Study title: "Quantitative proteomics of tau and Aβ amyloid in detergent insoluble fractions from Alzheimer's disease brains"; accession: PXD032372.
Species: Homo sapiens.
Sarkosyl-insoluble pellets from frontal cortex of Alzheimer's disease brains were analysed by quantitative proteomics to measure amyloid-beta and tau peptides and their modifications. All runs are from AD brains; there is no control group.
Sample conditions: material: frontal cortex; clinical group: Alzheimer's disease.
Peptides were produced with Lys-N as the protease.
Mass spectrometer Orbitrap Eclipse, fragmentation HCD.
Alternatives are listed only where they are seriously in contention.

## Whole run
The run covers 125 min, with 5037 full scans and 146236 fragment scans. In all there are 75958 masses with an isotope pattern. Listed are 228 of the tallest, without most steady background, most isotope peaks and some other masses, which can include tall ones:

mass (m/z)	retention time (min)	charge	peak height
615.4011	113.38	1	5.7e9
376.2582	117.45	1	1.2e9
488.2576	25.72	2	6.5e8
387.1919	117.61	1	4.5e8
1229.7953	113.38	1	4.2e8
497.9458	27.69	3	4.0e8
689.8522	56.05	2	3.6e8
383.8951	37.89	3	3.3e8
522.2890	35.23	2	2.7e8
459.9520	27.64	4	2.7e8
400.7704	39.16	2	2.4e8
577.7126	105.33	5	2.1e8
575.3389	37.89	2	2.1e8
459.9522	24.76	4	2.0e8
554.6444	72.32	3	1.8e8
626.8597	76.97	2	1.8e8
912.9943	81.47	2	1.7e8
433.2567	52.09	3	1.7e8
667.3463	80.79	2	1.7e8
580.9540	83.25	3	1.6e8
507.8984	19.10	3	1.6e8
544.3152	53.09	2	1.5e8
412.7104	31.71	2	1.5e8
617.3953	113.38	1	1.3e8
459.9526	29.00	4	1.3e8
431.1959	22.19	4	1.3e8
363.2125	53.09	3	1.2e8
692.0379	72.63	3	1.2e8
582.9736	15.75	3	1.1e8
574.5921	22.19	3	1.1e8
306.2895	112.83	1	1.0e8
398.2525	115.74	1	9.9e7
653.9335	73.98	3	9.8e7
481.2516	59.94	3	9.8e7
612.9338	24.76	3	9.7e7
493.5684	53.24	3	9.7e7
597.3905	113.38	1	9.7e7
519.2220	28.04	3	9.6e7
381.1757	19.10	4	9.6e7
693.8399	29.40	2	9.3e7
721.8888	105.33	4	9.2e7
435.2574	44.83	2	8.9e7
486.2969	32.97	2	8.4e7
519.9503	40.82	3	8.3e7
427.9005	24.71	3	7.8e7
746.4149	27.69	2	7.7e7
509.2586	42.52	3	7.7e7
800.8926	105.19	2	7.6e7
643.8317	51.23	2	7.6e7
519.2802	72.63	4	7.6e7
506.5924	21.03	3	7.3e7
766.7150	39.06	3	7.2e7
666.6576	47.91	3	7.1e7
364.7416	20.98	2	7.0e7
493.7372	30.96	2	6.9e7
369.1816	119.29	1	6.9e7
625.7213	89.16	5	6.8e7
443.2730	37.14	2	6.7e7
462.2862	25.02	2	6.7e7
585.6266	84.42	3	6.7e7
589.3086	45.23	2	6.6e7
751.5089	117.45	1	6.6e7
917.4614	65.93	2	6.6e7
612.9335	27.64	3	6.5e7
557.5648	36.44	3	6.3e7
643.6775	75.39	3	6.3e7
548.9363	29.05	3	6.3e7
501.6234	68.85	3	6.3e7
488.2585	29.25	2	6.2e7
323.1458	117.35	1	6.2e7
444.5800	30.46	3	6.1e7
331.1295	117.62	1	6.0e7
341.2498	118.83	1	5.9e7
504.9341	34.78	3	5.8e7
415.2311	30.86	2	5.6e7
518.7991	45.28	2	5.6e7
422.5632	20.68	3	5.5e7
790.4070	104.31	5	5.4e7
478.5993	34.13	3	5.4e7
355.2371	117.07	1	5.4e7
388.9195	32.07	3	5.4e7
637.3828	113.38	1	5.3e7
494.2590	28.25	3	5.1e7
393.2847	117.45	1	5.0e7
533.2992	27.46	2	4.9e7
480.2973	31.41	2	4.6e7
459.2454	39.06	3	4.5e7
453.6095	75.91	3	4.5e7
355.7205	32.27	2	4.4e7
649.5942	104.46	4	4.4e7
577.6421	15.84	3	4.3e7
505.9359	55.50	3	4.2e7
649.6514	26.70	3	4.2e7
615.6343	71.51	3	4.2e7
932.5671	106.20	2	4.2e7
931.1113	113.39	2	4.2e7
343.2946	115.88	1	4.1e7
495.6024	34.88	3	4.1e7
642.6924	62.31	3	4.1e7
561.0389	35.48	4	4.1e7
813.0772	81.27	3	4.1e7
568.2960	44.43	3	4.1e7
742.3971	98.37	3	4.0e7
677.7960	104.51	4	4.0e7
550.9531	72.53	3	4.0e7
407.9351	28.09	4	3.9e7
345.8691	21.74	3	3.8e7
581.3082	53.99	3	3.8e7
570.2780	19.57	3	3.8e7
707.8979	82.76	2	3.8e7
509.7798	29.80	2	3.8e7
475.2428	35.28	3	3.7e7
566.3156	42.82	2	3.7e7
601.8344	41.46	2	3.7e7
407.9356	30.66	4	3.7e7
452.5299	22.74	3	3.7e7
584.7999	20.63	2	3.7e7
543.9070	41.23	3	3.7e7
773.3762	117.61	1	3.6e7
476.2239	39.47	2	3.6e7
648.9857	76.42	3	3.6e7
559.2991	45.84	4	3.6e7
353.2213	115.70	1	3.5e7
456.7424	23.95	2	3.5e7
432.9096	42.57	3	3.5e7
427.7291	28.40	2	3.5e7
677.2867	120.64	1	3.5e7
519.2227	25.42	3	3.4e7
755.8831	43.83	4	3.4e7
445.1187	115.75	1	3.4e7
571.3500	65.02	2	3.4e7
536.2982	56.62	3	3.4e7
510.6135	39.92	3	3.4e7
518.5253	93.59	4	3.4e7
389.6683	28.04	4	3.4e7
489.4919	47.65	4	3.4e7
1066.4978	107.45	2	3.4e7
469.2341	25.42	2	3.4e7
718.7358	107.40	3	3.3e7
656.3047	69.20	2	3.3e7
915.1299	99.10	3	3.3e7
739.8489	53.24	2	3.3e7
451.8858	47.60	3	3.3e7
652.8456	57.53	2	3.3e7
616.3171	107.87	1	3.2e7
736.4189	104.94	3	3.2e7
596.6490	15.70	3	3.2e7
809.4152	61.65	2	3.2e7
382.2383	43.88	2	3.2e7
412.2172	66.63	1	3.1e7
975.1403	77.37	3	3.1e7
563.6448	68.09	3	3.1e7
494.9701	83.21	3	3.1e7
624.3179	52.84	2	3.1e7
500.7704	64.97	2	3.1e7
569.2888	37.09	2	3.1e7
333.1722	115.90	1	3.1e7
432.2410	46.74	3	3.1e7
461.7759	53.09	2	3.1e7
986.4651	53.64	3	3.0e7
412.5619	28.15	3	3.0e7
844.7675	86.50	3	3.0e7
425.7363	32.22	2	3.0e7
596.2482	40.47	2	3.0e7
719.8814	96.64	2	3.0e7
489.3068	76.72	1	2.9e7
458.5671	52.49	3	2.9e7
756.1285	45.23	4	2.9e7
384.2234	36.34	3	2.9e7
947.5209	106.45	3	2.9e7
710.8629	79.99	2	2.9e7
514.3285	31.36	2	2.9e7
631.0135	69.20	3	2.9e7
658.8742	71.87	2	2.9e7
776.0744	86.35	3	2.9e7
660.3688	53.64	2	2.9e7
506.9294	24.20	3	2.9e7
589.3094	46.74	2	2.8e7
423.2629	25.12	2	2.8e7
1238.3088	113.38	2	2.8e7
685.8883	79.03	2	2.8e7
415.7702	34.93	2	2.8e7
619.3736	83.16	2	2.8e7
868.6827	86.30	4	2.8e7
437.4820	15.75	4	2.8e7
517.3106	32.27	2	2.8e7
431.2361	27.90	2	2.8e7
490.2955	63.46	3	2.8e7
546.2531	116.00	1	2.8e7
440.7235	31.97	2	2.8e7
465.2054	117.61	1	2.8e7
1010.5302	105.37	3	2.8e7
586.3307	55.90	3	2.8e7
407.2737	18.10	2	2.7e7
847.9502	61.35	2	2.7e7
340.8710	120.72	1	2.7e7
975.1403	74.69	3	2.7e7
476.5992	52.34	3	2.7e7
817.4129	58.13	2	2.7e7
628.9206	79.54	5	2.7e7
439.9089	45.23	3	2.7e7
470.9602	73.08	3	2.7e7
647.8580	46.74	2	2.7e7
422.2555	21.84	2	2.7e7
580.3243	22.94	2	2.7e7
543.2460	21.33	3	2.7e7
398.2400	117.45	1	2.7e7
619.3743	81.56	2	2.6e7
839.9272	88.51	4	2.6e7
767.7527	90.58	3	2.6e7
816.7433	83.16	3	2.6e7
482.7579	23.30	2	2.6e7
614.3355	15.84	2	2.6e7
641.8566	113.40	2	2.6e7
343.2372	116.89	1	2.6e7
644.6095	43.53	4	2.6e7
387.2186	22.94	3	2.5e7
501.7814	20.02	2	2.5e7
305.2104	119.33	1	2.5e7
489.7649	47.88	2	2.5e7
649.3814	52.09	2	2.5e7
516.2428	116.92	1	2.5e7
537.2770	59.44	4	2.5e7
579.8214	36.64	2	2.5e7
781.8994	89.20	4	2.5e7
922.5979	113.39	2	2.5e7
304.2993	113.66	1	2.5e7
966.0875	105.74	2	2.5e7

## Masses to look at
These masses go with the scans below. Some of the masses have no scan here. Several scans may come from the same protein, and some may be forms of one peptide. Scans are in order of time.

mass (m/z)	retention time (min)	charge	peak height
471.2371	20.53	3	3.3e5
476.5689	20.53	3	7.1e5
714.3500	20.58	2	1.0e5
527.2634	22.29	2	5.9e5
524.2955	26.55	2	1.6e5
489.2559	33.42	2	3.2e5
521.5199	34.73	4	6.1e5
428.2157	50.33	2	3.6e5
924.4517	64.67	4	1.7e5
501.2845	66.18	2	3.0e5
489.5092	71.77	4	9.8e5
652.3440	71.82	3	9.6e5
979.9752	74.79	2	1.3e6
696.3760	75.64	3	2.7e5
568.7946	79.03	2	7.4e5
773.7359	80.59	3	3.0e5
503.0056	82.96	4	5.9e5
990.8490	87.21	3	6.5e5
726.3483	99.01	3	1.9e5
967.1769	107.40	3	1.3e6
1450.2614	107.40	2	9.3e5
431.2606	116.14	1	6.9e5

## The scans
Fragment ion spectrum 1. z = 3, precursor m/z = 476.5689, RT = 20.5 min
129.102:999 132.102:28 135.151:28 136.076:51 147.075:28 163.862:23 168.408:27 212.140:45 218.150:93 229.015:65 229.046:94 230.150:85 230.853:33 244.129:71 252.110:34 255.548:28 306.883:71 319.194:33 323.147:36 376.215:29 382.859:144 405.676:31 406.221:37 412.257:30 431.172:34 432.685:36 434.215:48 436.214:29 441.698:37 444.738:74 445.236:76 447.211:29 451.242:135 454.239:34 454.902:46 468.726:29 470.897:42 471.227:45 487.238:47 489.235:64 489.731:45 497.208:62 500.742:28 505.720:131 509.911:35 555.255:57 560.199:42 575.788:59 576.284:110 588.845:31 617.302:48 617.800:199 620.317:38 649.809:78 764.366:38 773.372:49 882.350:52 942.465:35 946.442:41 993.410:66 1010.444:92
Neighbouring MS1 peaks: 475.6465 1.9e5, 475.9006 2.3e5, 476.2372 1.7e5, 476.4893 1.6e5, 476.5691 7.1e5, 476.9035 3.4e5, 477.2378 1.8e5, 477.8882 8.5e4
Shortlist: {"KANHPM[Oxidation]DAEVTKA": "high"}
Annotated peaks: 218.150 -> y2, 319.194 -> y3, 323.147 -> int(ANH), 405.676 -> b7^2, 432.685 -> b8-17^2, 434.215 -> b4-17, 451.242 -> b4, 470.897 -> precursor-17^3, 471.227 -> precursor-17^3+i, 489.235 -> y9^2, 497.208 -> b9-17^2, 505.720 -> b9^2, 555.255 -> b10^2, 560.199 -> int(PM[Oxidation]DAE), 946.442 -> b9-64, 993.410 -> b9-17, 1010.444 -> b9

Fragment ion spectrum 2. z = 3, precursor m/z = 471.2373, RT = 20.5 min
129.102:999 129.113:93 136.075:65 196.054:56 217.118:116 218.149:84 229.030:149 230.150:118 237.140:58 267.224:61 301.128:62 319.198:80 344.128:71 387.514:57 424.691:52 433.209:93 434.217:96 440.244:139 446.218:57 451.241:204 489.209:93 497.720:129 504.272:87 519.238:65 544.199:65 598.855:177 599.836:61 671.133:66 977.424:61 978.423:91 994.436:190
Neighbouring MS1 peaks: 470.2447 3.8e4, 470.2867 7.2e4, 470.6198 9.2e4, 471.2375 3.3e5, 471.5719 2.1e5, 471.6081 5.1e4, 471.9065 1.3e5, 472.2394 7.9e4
Relative to scan 1, the neutral mass is about 15.99 Da lighter. The peaks in common include that scan's b4, y2 and y3. Moved by the same mass, divided by the ion's charge: scan 1's b9 to 994.436, b9^2 to 497.720.
Shortlist: {"KANHPMDAEVTKA": "high"}
Annotated peaks: 217.118 -> b4-18^2, 218.149 -> y2, 319.198 -> y3, 344.128 -> int(PMD), 424.691 -> b8-17^2, 433.209 -> b8^2, 434.217 -> b4-17, 451.241 -> b4, 489.209 -> b9-17^2, 497.720 -> b9^2, 977.424 -> b9-17, 994.436 -> b9

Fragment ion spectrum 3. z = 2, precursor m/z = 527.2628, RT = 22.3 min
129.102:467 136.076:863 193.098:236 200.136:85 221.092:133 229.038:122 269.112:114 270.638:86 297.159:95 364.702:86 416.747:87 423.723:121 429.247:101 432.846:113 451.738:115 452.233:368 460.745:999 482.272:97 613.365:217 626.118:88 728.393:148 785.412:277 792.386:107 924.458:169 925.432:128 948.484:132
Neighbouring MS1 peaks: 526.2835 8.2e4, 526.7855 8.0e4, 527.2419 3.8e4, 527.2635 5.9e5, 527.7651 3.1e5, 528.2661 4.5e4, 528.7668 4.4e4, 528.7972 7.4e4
Shortlist: {"KGDKALDGYS": "very high"}
Annotated peaks: 136.076 -> immonium Y, 269.112 -> y2, 364.702 -> b7^2, 429.247 -> b4, 482.272 -> b5-18, 613.365 -> b6, 728.393 -> b7, 785.412 -> b8, 925.432 -> y9, 948.484 -> b9

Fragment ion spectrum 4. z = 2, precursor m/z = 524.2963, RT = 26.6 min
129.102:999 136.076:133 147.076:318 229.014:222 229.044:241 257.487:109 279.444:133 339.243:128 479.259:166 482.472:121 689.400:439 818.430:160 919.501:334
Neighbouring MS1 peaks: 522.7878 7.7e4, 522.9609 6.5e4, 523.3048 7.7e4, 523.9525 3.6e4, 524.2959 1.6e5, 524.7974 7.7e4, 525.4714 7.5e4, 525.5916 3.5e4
Shortlist: {"KTEPIKGFQ": "very high"}
Annotated peaks: 147.076 -> y1, 479.259 -> y4, 689.400 -> y6, 818.430 -> y7, 919.501 -> y8

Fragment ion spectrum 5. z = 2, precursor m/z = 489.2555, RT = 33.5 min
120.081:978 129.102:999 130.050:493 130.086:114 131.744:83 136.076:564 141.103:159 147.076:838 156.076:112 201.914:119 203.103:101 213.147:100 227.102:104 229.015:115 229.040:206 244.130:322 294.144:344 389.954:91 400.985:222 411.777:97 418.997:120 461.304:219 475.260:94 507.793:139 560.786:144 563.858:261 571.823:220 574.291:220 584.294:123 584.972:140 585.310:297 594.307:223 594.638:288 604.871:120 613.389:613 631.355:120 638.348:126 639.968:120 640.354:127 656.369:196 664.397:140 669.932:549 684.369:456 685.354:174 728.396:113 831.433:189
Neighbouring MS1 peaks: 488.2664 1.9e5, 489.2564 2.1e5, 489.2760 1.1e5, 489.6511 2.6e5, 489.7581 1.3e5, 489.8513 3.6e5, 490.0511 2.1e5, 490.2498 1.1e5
Shortlist: {"KASGGPSVFQ": "high"}
Annotated peaks: 120.081 -> immonium F, 130.050 -> y1-17, 147.076 -> y1, 294.144 -> y2, 656.369 -> a8, 684.369 -> b8, 831.433 -> b9

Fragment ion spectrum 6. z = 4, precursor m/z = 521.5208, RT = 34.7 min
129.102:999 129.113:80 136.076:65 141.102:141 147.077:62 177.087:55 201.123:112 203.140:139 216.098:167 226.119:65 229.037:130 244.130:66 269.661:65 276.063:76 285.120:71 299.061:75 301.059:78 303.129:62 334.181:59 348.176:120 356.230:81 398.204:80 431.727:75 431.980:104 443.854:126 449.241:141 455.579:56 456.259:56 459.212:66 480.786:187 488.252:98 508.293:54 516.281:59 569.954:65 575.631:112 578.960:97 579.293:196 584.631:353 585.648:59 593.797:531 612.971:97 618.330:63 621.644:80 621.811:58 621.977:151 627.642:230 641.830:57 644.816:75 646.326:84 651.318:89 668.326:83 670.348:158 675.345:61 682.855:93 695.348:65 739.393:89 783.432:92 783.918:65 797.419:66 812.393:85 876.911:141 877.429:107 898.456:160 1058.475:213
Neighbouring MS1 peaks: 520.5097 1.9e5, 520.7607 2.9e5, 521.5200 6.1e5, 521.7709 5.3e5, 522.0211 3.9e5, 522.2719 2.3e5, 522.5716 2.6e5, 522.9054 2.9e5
Shortlist: {"KC[Carbamidomethyl]DLPTRTVDTKQAHELA": "high"}
Annotated peaks: 129.113 -> immonium R, 203.140 -> y2, 226.119 -> y4-18^2, 449.241 -> y8^2, 584.631 -> b15^3, 593.797 -> b10^2, 627.642 -> b16^3, 651.318 -> y6-17, 668.326 -> y6, 670.348 -> int(PTRTVD), 783.918 -> y14^2

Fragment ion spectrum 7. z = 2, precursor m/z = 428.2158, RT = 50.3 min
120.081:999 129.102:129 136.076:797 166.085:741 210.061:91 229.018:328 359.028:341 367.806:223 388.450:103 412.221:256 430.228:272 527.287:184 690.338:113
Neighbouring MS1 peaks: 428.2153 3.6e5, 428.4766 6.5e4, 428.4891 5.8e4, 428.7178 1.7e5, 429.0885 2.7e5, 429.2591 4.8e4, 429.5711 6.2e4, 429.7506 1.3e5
Shortlist: {"KDVSPYF": "moderate"}
Annotated peaks: 120.081 -> immonium F, 136.076 -> immonium Y, 166.085 -> y1, 412.221 -> b4-18, 430.228 -> b4, 527.287 -> b5, 690.338 -> b6

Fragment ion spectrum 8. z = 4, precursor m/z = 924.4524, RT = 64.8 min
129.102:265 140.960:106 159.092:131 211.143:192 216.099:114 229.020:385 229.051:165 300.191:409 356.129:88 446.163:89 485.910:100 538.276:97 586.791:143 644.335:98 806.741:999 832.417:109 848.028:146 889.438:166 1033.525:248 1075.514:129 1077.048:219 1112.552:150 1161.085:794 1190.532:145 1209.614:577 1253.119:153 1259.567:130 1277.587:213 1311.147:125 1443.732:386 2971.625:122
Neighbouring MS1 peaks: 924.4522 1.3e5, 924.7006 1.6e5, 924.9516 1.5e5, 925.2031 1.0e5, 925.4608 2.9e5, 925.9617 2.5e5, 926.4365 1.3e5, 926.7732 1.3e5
Shortlist: {"KNSTGGTSVGWDSPPASPLQRQPSSPGPTPRNFSEA": "high"}
Annotated peaks: 159.092 -> immonium W, 211.143 -> int(PL), 216.099 -> int(TGG), 586.791 -> y11^2, 806.741 -> y23^3, 832.417 -> b9, 889.438 -> b10, 1033.525 -> y19^2, 1075.514 -> b11, 1077.048 -> y20^2, 1112.552 -> y21^2, 1161.085 -> y22^2, 1190.532 -> b12, 1209.614 -> y23^2, 1253.119 -> y24^2, 1259.567 -> b13-18, 1277.587 -> b13

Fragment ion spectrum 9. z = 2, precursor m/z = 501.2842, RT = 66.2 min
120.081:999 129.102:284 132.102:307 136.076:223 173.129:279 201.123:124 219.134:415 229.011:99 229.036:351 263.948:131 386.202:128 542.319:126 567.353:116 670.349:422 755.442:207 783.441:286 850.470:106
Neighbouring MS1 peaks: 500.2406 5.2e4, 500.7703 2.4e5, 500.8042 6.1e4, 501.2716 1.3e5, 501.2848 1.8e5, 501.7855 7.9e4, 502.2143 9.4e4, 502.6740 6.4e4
Shortlist: {"KADAGGLGISI": "high"}
Annotated peaks: 132.102 -> y1, 201.123 -> y2-18, 219.134 -> y2, 386.202 -> b4, 670.349 -> b8, 755.442 -> a9, 783.441 -> b9

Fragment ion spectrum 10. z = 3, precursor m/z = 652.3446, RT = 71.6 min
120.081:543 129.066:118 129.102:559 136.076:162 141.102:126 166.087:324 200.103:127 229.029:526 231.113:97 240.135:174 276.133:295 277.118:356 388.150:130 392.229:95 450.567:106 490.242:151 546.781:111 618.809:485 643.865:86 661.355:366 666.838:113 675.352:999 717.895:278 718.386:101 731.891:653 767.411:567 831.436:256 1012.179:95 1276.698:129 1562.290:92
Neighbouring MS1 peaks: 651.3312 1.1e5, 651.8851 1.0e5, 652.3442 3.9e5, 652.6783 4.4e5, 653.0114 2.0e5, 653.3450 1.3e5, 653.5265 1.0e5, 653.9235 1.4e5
Shortlist: {"KEPVSRHLC[Carbamidomethyl]ELLAQQF": "high"}
Annotated peaks: 120.081 -> immonium F, 166.087 -> y1, 200.103 -> int(AQ), 240.135 -> b2-18, 276.133 -> y2-18, 277.118 -> y2-17, 618.809 -> b10^2, 666.838 -> b11-17^2, 675.352 -> b11^2, 731.891 -> b12^2, 767.411 -> b13^2, 831.436 -> b14^2

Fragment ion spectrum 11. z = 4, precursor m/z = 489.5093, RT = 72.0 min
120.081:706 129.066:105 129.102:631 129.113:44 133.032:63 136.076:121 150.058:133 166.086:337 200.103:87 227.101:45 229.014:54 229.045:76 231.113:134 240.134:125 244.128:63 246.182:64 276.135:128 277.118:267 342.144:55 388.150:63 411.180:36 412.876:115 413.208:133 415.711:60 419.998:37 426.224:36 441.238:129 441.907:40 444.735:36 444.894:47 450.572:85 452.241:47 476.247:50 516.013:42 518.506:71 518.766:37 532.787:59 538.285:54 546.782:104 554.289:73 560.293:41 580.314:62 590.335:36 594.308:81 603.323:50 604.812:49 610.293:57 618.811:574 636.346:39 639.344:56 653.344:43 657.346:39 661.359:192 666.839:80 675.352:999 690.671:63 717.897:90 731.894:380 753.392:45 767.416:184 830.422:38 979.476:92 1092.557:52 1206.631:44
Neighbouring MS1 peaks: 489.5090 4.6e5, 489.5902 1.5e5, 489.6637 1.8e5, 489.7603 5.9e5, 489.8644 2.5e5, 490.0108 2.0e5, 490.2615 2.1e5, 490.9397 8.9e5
The same neutral mass as scan 10, in a different charge state and at about the same time. Shared peaks include scan 10's b10^2, b11^2, b12^2, b13^2 and y1.
Shortlist: {"KEPVSRHLC[Carbamidomethyl]ELLAQQF": "high"}
Annotated peaks: 120.081 -> immonium F, 129.113 -> immonium R, 166.086 -> y1, 200.103 -> int(AQ), 227.101 -> int(EP), 240.134 -> b2-18, 276.135 -> y2-18, 277.118 -> y2-17, 411.180 -> int(HLC[Carbamidomethyl]), 412.876 -> b10^3, 413.208 -> b10^3+i, 450.572 -> b11^3, 554.289 -> b9^2, 610.293 -> b10-17^2, 618.811 -> b10^2, 666.839 -> b11-17^2, 675.352 -> b11^2, 731.894 -> b12^2, 767.416 -> b13^2

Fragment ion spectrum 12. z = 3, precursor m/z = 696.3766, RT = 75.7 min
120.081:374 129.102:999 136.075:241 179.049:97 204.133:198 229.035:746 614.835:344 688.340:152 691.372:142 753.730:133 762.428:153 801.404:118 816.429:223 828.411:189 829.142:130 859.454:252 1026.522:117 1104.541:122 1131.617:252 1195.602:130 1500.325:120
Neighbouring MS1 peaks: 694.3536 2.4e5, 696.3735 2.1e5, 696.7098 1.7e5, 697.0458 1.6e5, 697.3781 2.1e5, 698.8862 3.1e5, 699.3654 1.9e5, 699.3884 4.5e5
Shortlist: {"KVGEPKGYPPEDIFNLVGK": "low"}
Annotated peaks: 120.081 -> immonium F, 129.102 -> y1-18, 136.075 -> immonium Y, 204.133 -> y2, 614.835 -> y11^2, 859.454 -> b8, 1131.617 -> y10

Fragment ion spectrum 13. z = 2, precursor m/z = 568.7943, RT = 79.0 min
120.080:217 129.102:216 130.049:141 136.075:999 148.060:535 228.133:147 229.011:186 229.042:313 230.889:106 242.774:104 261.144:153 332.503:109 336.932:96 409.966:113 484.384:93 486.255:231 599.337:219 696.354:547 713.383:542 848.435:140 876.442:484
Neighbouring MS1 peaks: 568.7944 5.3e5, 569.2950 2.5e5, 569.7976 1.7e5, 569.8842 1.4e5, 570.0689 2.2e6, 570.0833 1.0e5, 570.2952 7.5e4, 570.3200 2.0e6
Shortlist: {"KEDILNYLE": "very high"}
Annotated peaks: 130.049 -> y1-18, 136.075 -> immonium Y, 148.060 -> y1, 228.133 -> int(LN), 261.144 -> y2, 486.255 -> b4, 599.337 -> b5, 696.354 -> b6-17, 713.383 -> b6, 876.442 -> b7

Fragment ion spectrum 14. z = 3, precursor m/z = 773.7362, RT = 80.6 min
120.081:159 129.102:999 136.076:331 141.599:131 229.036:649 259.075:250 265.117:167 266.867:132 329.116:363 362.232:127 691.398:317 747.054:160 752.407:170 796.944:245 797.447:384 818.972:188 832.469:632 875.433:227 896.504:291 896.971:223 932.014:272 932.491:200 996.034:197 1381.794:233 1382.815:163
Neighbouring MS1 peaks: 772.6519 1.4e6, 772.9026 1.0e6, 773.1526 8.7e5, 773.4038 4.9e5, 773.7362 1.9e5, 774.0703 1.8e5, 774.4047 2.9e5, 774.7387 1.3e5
Shortlist: {"KALQVGC[Carbamidomethyl]LLRLEPNAQAQM[Oxidation]Y": "high"}
Annotated peaks: 136.076 -> immonium Y, 265.117 -> y2-64, 329.116 -> y2, 691.398 -> b12^2, 796.944 -> b14^2, 797.447 -> b14^2+i, 832.469 -> b15^2, 896.504 -> b16^2, 932.014 -> b17^2, 996.034 -> b18^2, 1381.794 -> b12

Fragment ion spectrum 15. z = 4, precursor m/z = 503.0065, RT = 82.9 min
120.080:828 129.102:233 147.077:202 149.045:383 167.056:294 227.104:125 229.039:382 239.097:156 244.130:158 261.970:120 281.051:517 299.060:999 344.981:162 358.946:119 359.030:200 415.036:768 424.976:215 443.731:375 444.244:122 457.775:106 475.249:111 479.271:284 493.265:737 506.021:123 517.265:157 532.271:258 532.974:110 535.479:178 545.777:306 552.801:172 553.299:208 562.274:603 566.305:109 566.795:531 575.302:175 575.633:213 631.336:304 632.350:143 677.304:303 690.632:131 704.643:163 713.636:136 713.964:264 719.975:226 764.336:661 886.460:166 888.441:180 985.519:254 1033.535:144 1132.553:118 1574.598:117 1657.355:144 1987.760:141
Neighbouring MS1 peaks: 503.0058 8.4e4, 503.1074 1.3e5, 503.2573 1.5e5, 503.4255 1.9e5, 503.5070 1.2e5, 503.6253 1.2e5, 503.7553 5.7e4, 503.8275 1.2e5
Shortlist: {"KGDGMRGLAVFISDIRNC[Carbamidomethyl]": "high"}
Annotated peaks: 120.080 -> immonium F, 443.731 -> b9^2, 493.265 -> b10^2, 562.274 -> y4, 566.795 -> b11^2, 677.304 -> y5, 764.336 -> y6, 886.460 -> b9, 985.519 -> b10

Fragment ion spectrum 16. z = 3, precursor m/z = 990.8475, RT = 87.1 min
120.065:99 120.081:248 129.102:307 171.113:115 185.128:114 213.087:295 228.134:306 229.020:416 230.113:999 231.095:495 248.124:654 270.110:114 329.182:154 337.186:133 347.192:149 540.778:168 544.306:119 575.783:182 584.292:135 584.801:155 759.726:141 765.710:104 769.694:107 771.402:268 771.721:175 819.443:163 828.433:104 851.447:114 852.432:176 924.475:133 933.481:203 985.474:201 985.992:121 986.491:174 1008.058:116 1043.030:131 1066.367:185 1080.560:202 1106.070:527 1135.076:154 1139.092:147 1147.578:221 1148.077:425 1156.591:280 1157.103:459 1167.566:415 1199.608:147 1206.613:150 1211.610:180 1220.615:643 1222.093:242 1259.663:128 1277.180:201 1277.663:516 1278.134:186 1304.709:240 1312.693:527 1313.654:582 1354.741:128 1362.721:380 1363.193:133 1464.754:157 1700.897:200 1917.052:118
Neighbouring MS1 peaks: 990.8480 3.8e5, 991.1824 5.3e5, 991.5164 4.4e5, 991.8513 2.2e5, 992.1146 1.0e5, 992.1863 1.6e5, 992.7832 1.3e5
Shortlist: {"KTSVQFQNFSPTVVHPGDLQTQLAVQT": "very high"}
Annotated peaks: 120.065 -> y1, 120.081 -> immonium F, 171.113 -> int(AV), 185.128 -> int(LA), 228.134 -> int(VQ), 230.113 -> y2-18, 231.095 -> y2-17, 248.124 -> y2, 270.110 -> int(PGD), 329.182 -> y3-18, 337.186 -> b6-18^2, 347.192 -> y3, 540.778 -> b9^2, 544.306 -> b5, 575.783 -> b10-17^2, 584.292 -> b10^2, 819.443 -> b7, 933.481 -> b8, 985.474 -> b18^2, 1080.560 -> b9, 1106.070 -> b20^2, 1147.578 -> b21-18^2, 1148.077 -> b21-17^2, 1156.591 -> b21^2, 1167.566 -> b10, 1211.610 -> b22-18^2, 1220.615 -> b22^2, 1277.180 -> b23^2, 1278.134 -> y23^2, 1312.693 -> b24^2, 1464.754 -> b13, 1700.897 -> b15

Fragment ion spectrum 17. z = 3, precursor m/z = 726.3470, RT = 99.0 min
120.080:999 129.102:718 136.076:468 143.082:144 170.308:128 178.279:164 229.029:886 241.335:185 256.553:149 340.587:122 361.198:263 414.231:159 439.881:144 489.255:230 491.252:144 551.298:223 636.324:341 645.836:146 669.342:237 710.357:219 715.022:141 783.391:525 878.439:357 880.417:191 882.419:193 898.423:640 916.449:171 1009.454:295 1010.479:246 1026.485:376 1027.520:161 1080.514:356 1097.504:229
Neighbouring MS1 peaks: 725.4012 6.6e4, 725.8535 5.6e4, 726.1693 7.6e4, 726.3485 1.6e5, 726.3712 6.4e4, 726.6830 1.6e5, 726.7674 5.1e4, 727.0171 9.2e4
Shortlist: {"KFFQPTEMAAQDFFQRW": "very high"}
Annotated peaks: 120.080 -> immonium F, 143.082 -> int(AA), 361.198 -> y2, 489.255 -> y3, 551.298 -> b4, 636.324 -> y4, 783.391 -> y5, 878.439 -> b7, 880.417 -> y6-18, 898.423 -> y6, 1009.454 -> y7-17, 1026.485 -> y7, 1080.514 -> b9, 1097.504 -> y8

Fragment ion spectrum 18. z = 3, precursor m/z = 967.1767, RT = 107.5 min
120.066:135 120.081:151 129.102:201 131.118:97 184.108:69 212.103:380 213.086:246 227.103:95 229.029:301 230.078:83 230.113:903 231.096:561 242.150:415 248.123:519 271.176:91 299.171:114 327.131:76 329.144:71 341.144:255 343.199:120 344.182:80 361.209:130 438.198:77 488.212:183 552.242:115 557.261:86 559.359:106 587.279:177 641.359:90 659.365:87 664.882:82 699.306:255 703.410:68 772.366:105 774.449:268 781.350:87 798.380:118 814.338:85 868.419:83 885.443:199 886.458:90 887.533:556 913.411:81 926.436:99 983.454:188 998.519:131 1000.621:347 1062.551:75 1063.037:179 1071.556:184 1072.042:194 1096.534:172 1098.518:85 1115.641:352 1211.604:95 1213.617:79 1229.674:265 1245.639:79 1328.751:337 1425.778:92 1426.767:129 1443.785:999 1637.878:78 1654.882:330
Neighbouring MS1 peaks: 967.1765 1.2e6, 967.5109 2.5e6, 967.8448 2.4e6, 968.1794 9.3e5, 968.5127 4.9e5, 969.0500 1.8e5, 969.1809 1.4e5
Shortlist: {"KLLGFGSALLDNVDPNPENFVGAGIIQT": "very high"}
Annotated peaks: 120.066 -> y1, 120.081 -> immonium F, 184.108 -> int(PN-28), 212.103 -> int(PN), 213.086 -> int(DP), 227.103 -> int(PE), 230.078 -> int(DN), 230.113 -> y2-18, 231.096 -> y2-17, 242.150 -> int(IQ), 248.123 -> y2, 271.176 -> b5-18^2, 299.171 -> int(GAGI), 327.131 -> int(DPN), 329.144 -> int(DNV), 341.144 -> int(NPE), 343.199 -> y3-18, 344.182 -> y3-17, 361.209 -> y3, 438.198 -> int(PNPE), 488.212 -> int(PENF), 552.242 -> int(PNPEN), 559.359 -> b5, 587.279 -> int(PENFV), 641.359 -> y7-18, 659.365 -> y7, 664.882 -> b13^2, 699.306 -> int(PNPENF), 703.410 -> b7, 774.449 -> b8, 887.533 -> b9, 1000.621 -> b10, 1062.551 -> b20-18^2, 1063.037 -> b20-17^2, 1071.556 -> b20^2, 1115.641 -> b11, 1213.617 -> b24^2, 1229.674 -> b12, 1245.639 -> y12, 1328.751 -> b13, 1425.778 -> b14-18, 1426.767 -> b14-17, 1443.785 -> b14, 1637.878 -> b16-17, 1654.882 -> b16

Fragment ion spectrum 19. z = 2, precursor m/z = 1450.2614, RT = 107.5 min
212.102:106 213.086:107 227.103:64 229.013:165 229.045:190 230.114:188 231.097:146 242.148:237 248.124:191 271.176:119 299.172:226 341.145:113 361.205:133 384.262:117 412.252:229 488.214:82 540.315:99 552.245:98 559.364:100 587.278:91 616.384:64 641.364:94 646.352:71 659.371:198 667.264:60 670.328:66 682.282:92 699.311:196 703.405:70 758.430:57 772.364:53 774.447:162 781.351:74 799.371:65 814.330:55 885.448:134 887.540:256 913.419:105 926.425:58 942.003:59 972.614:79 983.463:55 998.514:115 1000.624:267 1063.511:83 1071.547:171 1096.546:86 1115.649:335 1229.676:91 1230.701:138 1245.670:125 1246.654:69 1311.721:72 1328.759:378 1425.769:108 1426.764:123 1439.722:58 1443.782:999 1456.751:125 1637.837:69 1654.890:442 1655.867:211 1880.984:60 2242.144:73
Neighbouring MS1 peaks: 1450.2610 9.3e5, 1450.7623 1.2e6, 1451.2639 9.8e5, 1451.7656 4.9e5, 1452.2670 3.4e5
Same neutral mass as scan 18, at another charge and at about the same time. Recurring here: that scan's b12, b13, b14, b16, b20^2, y2, y3 and y7.
Shortlist: {"KLLGFGSALLDNVDPNPENFVGAGIIQT": "very high"}
Annotated peaks: 212.102 -> int(PN), 213.086 -> int(DP), 227.103 -> int(PE), 230.114 -> y2-18, 231.097 -> y2-17, 242.148 -> int(IQ), 248.124 -> y2, 299.172 -> int(GAGI), 341.145 -> int(NPE), 361.205 -> y3, 488.214 -> int(PENF), 552.245 -> int(PNPEN), 559.364 -> b5, 616.384 -> b6, 641.364 -> y7-18, 659.371 -> y7, 699.311 -> int(PNPENF), 703.405 -> b7, 758.430 -> y8, 774.447 -> b8, 887.540 -> b9, 1000.624 -> b10, 1071.547 -> b20^2, 1115.649 -> b11, 1229.676 -> b12, 1245.670 -> y12, 1311.721 -> b13-17, 1328.759 -> b13, 1425.769 -> b14-18, 1426.764 -> b14-17, 1439.722 -> y14-17, 1443.782 -> b14, 1456.751 -> y14, 1637.837 -> b16-17, 1654.890 -> b16, 1880.984 -> b18

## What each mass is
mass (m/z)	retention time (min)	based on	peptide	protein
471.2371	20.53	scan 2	KANHPMDAEVTKA	AP2A1
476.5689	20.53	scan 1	KANHPM[Oxidation]DAEVTKA	AP2A1
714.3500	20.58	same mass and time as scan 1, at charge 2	KANHPM[Oxidation]DAEVTKA	AP2A1
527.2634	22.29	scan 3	KGDKALDGYS	AP2A1 (or a close relative)
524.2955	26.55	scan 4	KTEPIKGFQ	DBT
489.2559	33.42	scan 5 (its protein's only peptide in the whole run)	KASGGPSVFQ	BRSK1 (rests on one peptide)
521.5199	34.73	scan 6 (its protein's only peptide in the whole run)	KC[Carbamidomethyl]DLPTRTVDTKQAHELA	NRAS (rests on one peptide)
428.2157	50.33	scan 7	KDVSPYF (uncertain)	SNTA1, if the peptide is right
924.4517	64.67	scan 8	KNSTGGTSVGWDSPPASPLQRQPSSPGPTPRNFSEA	SNTA1
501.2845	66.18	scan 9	KADAGGLGISI	SNTA1
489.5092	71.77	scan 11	KEPVSRHLC[Carbamidomethyl]ELLAQQF	AP2A1
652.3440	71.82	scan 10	KEPVSRHLC[Carbamidomethyl]ELLAQQF	AP2A1
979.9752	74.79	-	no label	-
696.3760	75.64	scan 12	KVGEPKGYPPEDIFNLVGK (uncertain)	NANS, if the peptide is right
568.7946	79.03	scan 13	KEDILNYLE	DBT
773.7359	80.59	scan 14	KALQVGC[Carbamidomethyl]LLRLEPNAQAQM[Oxidation]Y	AP2A1
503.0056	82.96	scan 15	KGDGMRGLAVFISDIRNC[Carbamidomethyl]	AP2A1 (or a close relative)
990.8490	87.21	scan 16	KTSVQFQNFSPTVVHPGDLQTQLAVQT	AP2A1
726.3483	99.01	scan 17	KFFQPTEMAAQDFFQRW	AP2A1
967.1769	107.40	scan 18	KLLGFGSALLDNVDPNPENFVGAGIIQT	AP2A1
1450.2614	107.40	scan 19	KLLGFGSALLDNVDPNPENFVGAGIIQT	AP2A1
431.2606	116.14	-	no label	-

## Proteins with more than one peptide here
- Scans 1, 2, 3, 10, 11, 14, 15, 16, 17, 18 and 19: 8 peptides of AP-2 complex subunit alpha-1 (AP2A1, O95782). These scans cover residues 6-23, 45-54, 783-809, 863-879, 894-954 and 962-977 of its 977 residues. 2 of the peptides could also come from a close relative.
- Scans 4 and 13: 2 peptides of Lipoamide acyltransferase component of branched-chain alpha-keto acid dehydrogenase complex, mitochondrial (DBT, P11182). These scans cover residues 202-210 and 252-260 of its 482 residues.
- Scans 8 and 9: 2 peptides of Alpha-1-syntrophin (SNTA1, Q13424). These scans cover residues 92-102 and 177-212 of its 505 residues. Scan 7 may belong here too.